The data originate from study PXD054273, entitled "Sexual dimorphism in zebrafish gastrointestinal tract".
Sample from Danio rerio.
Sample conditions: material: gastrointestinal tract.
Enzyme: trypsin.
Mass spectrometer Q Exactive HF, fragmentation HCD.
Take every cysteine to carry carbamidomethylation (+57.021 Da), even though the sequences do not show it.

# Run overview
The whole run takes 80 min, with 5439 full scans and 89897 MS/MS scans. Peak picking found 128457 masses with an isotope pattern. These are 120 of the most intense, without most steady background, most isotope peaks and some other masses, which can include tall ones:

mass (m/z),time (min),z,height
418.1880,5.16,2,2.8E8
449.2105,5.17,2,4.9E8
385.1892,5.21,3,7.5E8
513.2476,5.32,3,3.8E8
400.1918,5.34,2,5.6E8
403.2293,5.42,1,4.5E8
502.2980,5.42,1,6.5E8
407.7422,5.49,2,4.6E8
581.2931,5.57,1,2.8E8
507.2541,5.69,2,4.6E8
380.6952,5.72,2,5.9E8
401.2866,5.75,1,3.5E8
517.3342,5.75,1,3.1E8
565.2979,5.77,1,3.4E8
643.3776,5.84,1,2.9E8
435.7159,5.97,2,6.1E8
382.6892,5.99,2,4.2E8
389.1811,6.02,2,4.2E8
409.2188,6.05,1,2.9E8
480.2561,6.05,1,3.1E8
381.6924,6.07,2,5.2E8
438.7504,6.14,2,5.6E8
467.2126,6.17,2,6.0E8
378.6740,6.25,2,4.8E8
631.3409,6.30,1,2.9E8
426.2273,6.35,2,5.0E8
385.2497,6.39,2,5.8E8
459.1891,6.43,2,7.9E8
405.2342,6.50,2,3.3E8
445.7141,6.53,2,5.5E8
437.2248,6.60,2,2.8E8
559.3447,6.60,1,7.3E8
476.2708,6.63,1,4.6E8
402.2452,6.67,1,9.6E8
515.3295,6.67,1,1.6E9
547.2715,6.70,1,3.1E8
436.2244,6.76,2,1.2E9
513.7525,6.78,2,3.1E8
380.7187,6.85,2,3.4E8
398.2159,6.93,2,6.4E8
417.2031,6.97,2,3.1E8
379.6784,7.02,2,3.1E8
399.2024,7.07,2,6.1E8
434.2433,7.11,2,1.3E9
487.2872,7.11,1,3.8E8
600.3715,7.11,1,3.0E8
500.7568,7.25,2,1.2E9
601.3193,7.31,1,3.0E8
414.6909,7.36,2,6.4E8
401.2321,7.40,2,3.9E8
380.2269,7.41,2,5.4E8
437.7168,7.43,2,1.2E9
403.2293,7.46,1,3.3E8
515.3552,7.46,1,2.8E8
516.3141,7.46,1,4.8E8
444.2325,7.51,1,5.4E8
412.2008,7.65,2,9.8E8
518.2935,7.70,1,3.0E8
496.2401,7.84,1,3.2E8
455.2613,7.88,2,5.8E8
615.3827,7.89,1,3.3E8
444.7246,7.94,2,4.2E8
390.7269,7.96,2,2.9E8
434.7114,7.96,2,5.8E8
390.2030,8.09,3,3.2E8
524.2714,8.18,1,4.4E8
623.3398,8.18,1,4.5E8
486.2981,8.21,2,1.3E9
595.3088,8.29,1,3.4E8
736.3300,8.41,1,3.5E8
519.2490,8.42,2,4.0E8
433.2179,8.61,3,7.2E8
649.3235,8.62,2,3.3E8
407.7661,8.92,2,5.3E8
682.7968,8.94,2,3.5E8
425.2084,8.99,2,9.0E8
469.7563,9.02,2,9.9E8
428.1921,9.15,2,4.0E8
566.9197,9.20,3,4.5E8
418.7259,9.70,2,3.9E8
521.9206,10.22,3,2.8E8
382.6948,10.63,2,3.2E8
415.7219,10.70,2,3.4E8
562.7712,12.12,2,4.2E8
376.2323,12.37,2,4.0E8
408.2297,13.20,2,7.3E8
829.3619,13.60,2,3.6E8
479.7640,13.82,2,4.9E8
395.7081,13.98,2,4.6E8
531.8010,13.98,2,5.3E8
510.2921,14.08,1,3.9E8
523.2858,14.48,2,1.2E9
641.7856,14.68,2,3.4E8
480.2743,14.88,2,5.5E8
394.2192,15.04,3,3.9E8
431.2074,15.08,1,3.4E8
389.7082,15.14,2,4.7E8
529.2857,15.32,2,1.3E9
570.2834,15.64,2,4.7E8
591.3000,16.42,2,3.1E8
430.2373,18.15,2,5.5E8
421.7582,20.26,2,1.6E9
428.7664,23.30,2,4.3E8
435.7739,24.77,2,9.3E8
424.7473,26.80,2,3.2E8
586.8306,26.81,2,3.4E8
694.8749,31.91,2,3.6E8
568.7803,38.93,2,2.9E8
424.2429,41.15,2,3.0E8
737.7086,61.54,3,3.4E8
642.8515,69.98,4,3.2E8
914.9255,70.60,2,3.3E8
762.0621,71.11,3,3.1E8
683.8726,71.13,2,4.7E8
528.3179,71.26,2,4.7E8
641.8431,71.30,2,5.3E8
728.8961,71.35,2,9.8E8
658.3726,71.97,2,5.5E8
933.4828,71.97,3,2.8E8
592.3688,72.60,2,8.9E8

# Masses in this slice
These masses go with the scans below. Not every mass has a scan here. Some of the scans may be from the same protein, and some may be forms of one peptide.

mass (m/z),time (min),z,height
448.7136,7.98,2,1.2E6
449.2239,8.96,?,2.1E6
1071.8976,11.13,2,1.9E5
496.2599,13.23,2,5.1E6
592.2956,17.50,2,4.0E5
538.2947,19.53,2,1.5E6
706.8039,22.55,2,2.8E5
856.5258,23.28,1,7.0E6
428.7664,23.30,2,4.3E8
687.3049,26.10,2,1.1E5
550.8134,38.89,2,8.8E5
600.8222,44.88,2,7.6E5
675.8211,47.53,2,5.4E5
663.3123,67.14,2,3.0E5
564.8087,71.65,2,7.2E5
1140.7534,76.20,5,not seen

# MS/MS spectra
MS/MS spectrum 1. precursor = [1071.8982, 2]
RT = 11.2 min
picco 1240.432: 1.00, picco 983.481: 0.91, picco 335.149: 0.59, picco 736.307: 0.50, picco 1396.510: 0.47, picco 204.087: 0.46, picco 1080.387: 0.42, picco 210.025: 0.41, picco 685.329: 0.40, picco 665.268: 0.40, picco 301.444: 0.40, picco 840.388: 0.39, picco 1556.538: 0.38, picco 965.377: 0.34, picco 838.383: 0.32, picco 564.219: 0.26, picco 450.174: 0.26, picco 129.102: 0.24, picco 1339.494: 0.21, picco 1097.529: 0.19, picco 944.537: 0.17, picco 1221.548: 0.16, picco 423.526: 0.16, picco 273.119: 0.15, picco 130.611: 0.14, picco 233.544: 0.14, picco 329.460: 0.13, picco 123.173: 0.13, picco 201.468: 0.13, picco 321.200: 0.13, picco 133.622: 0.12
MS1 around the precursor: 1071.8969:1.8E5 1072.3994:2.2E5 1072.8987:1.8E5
Sequences that fit:
1. GNTEGQCGVCDNDATNDCR, probability 99%
From: Uncharacterized protein muc5.2 (muc5.2, A0AB32TF33)
Annotation: 1240.432 (y10), 335.149 (y2), 736.307 (y6), 1396.510 (y12), 1080.387 (y9), 665.268 (y5), 1556.538 (y13), 965.377 (y8), 564.219 (y4), 450.174 (y3), 1339.494 (y11), 273.119 (b3)

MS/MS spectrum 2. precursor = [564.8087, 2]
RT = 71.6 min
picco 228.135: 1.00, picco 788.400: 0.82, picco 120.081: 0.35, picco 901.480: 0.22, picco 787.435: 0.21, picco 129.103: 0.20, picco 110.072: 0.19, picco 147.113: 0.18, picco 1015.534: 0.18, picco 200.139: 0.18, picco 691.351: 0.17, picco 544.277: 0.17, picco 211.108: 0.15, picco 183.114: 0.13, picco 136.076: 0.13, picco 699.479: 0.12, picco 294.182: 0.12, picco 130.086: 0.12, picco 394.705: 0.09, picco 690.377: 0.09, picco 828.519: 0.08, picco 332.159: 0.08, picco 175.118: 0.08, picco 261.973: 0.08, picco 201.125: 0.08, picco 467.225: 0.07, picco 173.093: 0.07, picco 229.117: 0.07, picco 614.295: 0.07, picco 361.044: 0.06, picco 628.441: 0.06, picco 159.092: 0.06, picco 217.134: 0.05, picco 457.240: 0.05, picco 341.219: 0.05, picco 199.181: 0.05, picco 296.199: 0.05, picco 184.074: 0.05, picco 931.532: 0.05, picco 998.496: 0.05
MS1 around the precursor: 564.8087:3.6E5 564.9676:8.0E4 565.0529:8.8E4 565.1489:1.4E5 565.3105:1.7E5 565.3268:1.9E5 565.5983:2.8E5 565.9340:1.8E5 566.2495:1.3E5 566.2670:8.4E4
Sequences that fit:
1. INLPFSYFK, probability 99%
From: Uncharacterized protein muc5.2 (muc5.2, A0AB32TF33)
Annotation: 228.135 (b2), 788.400 (y6), 120.081 (Imm-F), 901.480 (y7), 129.103 (y1-H2O), 147.113 (y1), 1015.534 (y8), 200.139 (a2), 691.351 (y5), 544.277 (y4), 211.108 (b2-NH3), 136.076 (Imm-Y), 294.182 (y2), 130.086 (y1-NH3), 394.705 (y6^2), 332.159 (internal PFS), 457.240 (y3), 341.219 (b3), 998.496 (y8-NH3)

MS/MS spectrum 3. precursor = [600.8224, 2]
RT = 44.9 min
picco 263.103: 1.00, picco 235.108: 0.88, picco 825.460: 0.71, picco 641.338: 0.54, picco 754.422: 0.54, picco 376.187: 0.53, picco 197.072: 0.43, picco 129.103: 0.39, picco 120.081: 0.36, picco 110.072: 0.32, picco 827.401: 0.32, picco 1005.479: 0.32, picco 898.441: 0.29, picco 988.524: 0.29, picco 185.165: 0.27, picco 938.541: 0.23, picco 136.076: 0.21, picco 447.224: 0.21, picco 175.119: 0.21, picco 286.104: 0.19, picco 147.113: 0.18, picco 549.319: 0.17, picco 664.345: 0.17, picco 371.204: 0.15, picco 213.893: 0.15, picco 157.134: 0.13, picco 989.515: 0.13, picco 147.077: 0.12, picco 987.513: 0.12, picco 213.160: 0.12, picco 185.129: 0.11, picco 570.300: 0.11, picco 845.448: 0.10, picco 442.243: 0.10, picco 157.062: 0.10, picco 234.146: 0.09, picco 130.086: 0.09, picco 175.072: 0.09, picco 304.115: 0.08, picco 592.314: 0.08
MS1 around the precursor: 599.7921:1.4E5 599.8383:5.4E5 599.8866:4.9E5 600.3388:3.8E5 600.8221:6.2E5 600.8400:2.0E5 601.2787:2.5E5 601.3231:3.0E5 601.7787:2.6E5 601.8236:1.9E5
Sequences that fit:
1. DFLALAQAHSK, probability 99%
From: Oxysterol-binding protein (osbp, A0AB32TLT7)
Annotation: 263.103 (b2), 235.108 (a2), 825.460 (y8), 641.338 (y6), 754.422 (y7), 376.187 (b3), 129.103 (y1-H2O), 120.081 (Imm-F), 110.072 (Imm-H), 938.541 (y9), 447.224 (b4), 147.113 (y1), 371.204 (y3), 157.134 (internal LA-CO), 185.129 (internal LA), 570.300 (y5), 442.243 (y4), 234.146 (y2), 130.086 (y1-NH3), 592.314 (p-NH3^2)

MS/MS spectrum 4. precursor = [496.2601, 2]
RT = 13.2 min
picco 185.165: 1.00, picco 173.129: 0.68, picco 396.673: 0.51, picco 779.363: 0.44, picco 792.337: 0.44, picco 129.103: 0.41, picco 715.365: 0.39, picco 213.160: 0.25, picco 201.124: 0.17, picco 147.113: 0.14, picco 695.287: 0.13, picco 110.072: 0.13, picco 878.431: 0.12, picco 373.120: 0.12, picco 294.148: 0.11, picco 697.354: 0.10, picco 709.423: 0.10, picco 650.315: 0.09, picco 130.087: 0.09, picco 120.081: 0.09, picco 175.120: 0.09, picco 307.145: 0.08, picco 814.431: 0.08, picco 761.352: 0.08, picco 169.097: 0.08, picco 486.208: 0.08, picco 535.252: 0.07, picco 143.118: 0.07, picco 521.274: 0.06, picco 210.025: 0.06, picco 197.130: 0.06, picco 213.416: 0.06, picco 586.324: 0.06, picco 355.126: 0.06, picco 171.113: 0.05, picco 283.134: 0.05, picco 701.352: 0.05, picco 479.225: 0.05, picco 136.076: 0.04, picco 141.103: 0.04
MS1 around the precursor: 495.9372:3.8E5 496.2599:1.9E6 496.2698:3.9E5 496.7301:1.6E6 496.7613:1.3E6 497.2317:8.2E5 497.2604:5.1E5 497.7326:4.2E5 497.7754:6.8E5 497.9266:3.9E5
Sequences that fit:
1. LVEENLM(ox)K, probability 99%
From: Catenin alpha-1 (ctnna1, Q9PVF8)
Annotation: 185.165 (a2), 779.363 (y6), 129.103 (y1-H2O), 715.365 (y6-CH4SO), 213.160 (b2), 147.113 (y1), 878.431 (y7), 294.148 (y2), 650.315 (y5), 130.087 (y1-NH3), 814.431 (y7-CH4SO), 761.352 (y6-H2O), 521.274 (y4), 586.324 (y5-CH4SO)

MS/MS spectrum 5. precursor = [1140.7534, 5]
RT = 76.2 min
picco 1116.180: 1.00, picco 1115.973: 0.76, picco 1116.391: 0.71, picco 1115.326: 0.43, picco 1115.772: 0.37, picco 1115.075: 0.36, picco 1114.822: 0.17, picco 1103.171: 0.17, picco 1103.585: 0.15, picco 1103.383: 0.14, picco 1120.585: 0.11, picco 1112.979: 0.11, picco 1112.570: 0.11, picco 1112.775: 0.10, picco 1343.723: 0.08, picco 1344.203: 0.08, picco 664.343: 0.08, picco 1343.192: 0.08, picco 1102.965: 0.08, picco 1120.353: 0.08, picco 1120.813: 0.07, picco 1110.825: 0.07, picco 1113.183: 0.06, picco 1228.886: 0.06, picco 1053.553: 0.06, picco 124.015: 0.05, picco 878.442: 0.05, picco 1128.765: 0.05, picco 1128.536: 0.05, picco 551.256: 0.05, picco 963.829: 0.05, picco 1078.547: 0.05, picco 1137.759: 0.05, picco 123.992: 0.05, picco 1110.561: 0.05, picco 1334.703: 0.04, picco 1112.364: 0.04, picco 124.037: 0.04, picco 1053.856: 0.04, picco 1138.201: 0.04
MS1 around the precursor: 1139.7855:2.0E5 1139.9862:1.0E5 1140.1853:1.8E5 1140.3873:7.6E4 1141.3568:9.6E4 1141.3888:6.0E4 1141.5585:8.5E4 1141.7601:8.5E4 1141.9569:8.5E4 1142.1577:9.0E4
Sequences that fit: unassigned

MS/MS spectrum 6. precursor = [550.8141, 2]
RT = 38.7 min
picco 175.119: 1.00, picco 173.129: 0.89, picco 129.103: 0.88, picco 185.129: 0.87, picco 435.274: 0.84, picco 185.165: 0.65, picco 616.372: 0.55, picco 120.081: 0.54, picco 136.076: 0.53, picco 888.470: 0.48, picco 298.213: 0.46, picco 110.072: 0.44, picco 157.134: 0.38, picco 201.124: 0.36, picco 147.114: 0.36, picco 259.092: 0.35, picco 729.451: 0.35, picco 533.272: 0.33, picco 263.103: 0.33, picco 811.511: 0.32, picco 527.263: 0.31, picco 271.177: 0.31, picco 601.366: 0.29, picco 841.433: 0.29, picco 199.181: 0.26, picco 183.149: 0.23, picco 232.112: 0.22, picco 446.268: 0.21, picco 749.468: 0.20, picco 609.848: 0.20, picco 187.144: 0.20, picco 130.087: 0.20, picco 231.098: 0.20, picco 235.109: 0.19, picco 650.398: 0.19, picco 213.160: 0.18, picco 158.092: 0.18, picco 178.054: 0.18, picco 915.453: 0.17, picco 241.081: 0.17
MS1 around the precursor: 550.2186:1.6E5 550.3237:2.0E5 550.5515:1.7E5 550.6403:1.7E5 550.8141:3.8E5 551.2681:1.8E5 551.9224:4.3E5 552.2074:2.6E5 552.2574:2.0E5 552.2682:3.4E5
Sequences that fit:
1. IVEEALEAVK, probability 65%
2. EEIIVEIQK, probability 20%
3. anything else, probability 15%
More than one sequence is compatible with the scan.
From: a variant or close relative of Catenin alpha-1 (ctnna1, Q9PVF8), if the peptide is right
Annotation for the leading candidate: 129.103 (y1-H2O), 185.165 (a2), 888.470 (y8), 147.114 (y1), 446.268 (y4), 130.087 (y1-NH3), 213.160 (b2)

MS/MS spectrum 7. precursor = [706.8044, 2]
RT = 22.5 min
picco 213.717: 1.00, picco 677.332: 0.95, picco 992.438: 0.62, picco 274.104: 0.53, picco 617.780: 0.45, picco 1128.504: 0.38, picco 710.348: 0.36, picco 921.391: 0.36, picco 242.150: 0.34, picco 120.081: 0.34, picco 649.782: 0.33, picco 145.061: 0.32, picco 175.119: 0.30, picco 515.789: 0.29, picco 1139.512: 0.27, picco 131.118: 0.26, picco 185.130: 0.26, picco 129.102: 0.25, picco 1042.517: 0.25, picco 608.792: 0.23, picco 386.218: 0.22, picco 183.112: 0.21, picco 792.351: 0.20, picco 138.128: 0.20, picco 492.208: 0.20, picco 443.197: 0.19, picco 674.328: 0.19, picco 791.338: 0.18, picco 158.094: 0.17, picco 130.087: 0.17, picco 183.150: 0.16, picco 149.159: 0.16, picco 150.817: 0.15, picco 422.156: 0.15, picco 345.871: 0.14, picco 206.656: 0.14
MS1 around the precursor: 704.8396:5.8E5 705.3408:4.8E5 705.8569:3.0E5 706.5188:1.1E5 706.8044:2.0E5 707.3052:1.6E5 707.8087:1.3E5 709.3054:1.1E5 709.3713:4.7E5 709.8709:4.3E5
Sequences that fit:
1. SGEFAEDPCSSVK, probability 99%
From: Catenin alpha-1 (ctnna1, Q9PVF8)
Annotation: 677.332 (y6), 992.438 (y9), 274.104 (b3), 921.391 (y8), 120.081 (Imm-F), 145.061 (b2), 1139.512 (y10), 129.102 (y1-H2O), 792.351 (y7), 492.208 (b5), 130.087 (y1-NH3)

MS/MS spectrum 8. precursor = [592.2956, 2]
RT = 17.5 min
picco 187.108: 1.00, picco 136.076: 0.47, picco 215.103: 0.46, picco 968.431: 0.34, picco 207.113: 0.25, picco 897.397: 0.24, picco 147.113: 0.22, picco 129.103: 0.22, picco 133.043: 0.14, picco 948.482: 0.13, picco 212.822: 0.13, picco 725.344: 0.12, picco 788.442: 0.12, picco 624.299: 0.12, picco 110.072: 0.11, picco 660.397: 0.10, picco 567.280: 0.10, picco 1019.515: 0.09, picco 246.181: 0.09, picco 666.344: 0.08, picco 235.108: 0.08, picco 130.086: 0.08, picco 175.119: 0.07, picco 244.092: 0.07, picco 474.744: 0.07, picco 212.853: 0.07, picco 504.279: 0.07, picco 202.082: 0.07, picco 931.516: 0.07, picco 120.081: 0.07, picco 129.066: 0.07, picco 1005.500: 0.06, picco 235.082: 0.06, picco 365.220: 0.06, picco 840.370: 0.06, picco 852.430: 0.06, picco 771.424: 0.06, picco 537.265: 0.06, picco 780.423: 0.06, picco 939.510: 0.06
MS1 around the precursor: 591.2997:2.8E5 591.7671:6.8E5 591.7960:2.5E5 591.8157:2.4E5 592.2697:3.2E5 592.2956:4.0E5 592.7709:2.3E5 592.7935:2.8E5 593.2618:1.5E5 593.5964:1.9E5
Sequences that fit:
1. YACQDSVIVK at M+1, probability 99%
From: Uncharacterized protein muc5.2 (muc5.2, A0AB32TF33)
Annotation: 136.076 (Imm-Y), 207.113 (a2), 147.113 (y1), 129.103 (y1-H2O), 133.043 (Imm-C(cam)), 948.482 (y8), 788.442 (y7), 660.397 (y6), 1019.515 (y9), 246.181 (y2), 235.108 (b2), 130.086 (y1-NH3), 474.744 (y8^2), 771.424 (y7-NH3)

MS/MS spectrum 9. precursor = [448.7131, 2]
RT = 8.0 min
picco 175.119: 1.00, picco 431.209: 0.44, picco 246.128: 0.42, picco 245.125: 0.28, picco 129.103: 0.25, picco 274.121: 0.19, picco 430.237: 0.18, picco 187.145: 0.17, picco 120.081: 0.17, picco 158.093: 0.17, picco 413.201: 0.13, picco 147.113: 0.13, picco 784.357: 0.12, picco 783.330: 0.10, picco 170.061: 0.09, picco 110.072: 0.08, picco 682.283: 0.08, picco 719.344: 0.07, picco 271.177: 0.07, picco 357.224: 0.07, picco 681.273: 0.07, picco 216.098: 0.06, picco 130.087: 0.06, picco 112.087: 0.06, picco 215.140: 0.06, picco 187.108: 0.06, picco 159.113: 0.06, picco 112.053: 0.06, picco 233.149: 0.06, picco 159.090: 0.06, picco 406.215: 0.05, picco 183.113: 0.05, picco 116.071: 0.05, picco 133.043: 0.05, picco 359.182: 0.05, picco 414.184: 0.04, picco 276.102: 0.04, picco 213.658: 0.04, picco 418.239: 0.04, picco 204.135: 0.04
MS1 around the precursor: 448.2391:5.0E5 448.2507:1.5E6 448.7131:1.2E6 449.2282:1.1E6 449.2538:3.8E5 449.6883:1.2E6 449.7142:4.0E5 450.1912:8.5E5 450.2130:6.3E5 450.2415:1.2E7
Sequences that fit:
1. ITEM(ox)CVK, probability 90%
From: Nipped-B-like protein A (nipbla, F5HSE3)
Annotation: 129.103 (y1-H2O), 187.145 (a2), 147.113 (y1), 783.330 (y6), 682.283 (y5), 719.344 (y6-CH4SO), 130.087 (y1-NH3), 215.140 (b2), 406.215 (y3), 133.043 (Imm-C(cam))

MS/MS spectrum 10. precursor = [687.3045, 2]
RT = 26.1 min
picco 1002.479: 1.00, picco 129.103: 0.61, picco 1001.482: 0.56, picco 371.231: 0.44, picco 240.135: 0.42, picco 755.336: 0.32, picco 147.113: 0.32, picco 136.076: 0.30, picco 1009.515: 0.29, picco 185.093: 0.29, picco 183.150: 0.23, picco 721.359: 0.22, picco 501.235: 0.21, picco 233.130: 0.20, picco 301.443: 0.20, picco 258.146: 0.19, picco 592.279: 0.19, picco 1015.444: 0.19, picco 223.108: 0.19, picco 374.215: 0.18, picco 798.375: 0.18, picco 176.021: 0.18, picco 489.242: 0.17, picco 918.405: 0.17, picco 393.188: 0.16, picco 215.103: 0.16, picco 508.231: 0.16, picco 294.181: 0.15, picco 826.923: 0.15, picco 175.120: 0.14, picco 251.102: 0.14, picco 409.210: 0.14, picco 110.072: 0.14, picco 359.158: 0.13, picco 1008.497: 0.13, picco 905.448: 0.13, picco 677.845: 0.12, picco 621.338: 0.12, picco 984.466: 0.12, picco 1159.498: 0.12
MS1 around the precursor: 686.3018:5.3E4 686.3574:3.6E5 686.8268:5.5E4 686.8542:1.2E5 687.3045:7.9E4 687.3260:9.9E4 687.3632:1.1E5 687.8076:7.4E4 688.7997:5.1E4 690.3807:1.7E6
Sequences that fit:
1. VDSGPYYDACVK, probability 99%
From: Uncharacterized protein muc5.2 (muc5.2, A0AB32TF33)
Annotation: 129.103 (y1-H2O), 755.336 (y6), 147.113 (y1), 136.076 (Imm-Y), 592.279 (y5), 1015.444 (y8), 918.405 (y7), 215.103 (b2), 508.231 (y8^2), 359.158 (b4), 1159.498 (y10)

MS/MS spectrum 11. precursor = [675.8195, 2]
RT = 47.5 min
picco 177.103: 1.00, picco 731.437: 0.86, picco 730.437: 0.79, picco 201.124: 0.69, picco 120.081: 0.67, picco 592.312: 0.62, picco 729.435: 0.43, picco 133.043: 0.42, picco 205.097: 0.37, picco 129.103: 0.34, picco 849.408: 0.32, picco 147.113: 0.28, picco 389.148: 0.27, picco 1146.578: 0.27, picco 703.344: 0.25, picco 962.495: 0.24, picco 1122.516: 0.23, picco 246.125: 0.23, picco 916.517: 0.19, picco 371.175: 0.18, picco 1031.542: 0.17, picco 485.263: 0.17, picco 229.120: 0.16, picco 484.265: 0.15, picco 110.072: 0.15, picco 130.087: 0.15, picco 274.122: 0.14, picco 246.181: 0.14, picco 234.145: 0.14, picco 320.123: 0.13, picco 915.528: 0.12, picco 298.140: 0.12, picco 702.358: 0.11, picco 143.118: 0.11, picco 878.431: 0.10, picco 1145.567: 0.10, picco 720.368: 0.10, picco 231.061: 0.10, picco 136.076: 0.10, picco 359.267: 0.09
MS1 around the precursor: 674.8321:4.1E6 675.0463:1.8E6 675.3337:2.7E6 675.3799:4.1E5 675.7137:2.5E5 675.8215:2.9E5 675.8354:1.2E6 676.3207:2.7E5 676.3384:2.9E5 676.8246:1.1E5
Sequences that fit:
1. DICLEQPNFSK, probability 99%
From: Nipped-B-like protein A (nipbla, F5HSE3)
Annotation: 201.124 (a2), 120.081 (Imm-F), 592.312 (y5), 133.043 (Imm-C(cam)), 129.103 (y1-H2O), 849.408 (y7), 147.113 (y1), 389.148 (b3), 703.344 (y6-NH3), 962.495 (y8), 1122.516 (y9), 229.120 (b2), 130.087 (y1-NH3), 234.145 (y2), 702.358 (y6-H2O), 720.368 (y6)

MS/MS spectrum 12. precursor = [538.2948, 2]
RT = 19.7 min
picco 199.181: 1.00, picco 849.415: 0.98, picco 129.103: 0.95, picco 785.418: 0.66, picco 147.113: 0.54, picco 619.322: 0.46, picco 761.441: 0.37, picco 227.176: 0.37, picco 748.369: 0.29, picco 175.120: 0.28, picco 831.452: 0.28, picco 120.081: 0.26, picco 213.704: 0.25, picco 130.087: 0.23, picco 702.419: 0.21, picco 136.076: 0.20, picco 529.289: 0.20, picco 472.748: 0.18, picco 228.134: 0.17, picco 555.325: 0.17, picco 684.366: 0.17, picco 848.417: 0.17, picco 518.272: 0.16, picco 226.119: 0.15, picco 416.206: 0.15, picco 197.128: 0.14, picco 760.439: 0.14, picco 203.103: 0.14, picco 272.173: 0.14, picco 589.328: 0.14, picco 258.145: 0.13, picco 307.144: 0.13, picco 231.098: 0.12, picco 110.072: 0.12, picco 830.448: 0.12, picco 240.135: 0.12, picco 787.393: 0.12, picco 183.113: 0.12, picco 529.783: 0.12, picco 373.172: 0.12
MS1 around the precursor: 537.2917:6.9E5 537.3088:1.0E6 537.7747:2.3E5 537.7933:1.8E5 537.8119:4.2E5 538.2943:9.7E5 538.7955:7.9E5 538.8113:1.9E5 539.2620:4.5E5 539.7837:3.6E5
Sequences that fit:
1. LLTETVM(ox)PR, probability 99%
From: Catenin alpha-1 (ctnna1, Q9PVF8)
Annotation: 199.181 (a2), 849.415 (y7), 785.418 (y7-CH4SO), 619.322 (y5), 227.176 (b2), 748.369 (y6), 175.120 (y1), 529.289 (p-H2O^2), 472.748 (y8-H2O^2), 555.325 (y5-CH4SO), 684.366 (y6-CH4SO), 518.272 (y4), 416.206 (y7-H2O^2), 203.103 (internal TE-CO), 272.173 (y2), 231.098 (internal TE), 529.783 (p-NH3^2)

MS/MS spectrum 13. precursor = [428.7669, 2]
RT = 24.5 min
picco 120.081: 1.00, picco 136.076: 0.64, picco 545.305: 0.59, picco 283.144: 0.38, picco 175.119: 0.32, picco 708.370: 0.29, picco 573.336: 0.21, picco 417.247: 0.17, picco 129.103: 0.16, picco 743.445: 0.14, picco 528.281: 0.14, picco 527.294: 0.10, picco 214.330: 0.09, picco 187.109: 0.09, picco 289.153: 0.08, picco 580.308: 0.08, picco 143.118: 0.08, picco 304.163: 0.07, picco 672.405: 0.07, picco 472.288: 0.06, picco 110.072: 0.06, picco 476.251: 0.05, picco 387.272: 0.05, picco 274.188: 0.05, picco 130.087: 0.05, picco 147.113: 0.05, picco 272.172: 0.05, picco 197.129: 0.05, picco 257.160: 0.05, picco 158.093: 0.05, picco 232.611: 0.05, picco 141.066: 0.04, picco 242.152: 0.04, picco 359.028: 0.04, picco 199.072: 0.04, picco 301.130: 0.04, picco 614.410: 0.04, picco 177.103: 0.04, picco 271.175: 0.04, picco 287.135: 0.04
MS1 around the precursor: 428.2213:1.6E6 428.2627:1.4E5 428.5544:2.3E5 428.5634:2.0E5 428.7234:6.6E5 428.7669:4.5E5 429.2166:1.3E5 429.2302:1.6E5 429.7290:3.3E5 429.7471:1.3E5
Sequences that fit:
1. LAGIVVER, probability 85%
2. anything else, probability 15%
Annotation: 175.119 (y1), 743.445 (y7), 304.163 (y2), 672.405 (y6), 158.093 (y1-NH3), 242.152 (b3), 287.135 (y2-NH3)

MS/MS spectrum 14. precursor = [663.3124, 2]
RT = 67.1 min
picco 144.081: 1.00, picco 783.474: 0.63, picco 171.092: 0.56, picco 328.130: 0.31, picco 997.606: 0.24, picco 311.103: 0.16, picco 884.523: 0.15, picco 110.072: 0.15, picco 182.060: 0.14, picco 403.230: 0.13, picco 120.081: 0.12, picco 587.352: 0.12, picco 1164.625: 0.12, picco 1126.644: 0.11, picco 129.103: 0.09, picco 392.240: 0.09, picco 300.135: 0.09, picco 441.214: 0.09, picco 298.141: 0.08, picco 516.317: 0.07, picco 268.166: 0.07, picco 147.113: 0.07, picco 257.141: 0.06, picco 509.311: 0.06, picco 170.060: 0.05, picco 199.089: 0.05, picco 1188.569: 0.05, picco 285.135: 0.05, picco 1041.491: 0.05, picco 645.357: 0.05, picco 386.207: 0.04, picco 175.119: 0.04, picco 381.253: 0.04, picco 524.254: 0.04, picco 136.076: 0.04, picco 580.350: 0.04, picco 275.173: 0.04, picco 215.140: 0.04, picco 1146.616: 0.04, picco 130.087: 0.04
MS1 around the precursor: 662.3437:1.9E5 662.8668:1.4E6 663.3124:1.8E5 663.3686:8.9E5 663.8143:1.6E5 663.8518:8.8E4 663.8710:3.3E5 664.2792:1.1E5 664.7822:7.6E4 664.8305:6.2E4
Sequences that fit:
1. HFDFDLEQFK, probability 90%
From: Nipped-B-like protein A (nipbla, F5HSE3)
Annotation: 110.072 (Imm-H), 120.081 (Imm-F), 129.103 (y1-H2O), 147.113 (y1), 257.141 (a2), 1188.569 (y9), 285.135 (b2), 1041.491 (y8), 130.087 (y1-NH3)

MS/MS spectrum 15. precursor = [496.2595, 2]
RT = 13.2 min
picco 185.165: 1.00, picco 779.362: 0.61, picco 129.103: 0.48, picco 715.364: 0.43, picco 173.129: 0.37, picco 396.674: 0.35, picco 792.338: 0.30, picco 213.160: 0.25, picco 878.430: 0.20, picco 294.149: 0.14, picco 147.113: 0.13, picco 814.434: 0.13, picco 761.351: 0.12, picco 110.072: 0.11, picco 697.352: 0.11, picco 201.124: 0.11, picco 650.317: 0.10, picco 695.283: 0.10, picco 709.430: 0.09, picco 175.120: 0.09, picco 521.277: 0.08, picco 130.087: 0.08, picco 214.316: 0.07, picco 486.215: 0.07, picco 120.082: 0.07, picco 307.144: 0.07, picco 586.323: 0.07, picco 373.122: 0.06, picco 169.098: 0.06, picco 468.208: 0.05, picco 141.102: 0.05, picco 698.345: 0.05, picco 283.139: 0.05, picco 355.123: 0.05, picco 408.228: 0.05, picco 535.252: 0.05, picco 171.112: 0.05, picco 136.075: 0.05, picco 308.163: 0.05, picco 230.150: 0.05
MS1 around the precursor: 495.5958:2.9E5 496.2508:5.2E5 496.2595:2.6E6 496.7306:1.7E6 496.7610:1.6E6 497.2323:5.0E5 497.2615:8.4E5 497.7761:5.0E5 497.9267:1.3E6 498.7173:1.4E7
Same precursor as scan 4 and at about the same time. Shared peaks include that scan's b2, y1, y2, y4, y5, y6 and y7.
Sequences that fit:
1. LVEENLM(ox)K, probability 99%
From: Catenin alpha-1 (ctnna1, Q9PVF8)
Annotation: 185.165 (a2), 779.362 (y6), 129.103 (y1-H2O), 715.364 (y6-CH4SO), 213.160 (b2), 878.430 (y7), 294.149 (y2), 147.113 (y1), 814.434 (y7-CH4SO), 761.351 (y6-H2O), 650.317 (y5), 521.277 (y4), 130.087 (y1-NH3), 586.323 (y5-CH4SO), 230.150 (y2-CH4SO)

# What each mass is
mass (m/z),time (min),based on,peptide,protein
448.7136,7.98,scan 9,ITEM(ox)CVK,nipbla
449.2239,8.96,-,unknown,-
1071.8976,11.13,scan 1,GNTEGQCGVCDNDATNDCR,muc5.2
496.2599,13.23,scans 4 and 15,LVEENLM(ox)K,ctnna1
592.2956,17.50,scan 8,YACQDSVIVK at M+1,muc5.2
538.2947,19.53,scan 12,LLTETVM(ox)PR,ctnna1
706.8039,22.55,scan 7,SGEFAEDPCSSVK,ctnna1
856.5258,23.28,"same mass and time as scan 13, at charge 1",LAGIVVER,-
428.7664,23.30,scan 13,LAGIVVER,-
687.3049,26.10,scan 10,VDSGPYYDACVK,muc5.2
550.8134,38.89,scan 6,IVEEALEAVK (uncertain),"a variant or close relative of ctnna1, if the peptide is right"
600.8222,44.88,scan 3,DFLALAQAHSK,osbp
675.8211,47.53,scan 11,DICLEQPNFSK,nipbla
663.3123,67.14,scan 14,HFDFDLEQFK,nipbla
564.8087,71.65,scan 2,INLPFSYFK,muc5.2
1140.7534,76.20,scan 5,unknown,-

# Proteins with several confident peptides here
- Scans 1, 2, 8 and 10: 4 peptides of Uncharacterized protein muc5.2 (muc5.2, A0AB32TF33). These scans cover residues 1085-1096, 5459-5468 and 5530-5557 of its 6058 residues.
- Scans 4, 7, 12 and 15: 3 peptides of Catenin alpha-1 (ctnna1, Q9PVF8). These scans cover residues 108-120, 156-163 and 578-586 of its 907 residues. Scan 6 may belong here too.
- Scans 9, 11 and 14: 3 peptides of Nipped-B-like protein A (nipbla, F5HSE3). These scans cover residues 1406-1423 and 1683-1692 of its 2381 residues.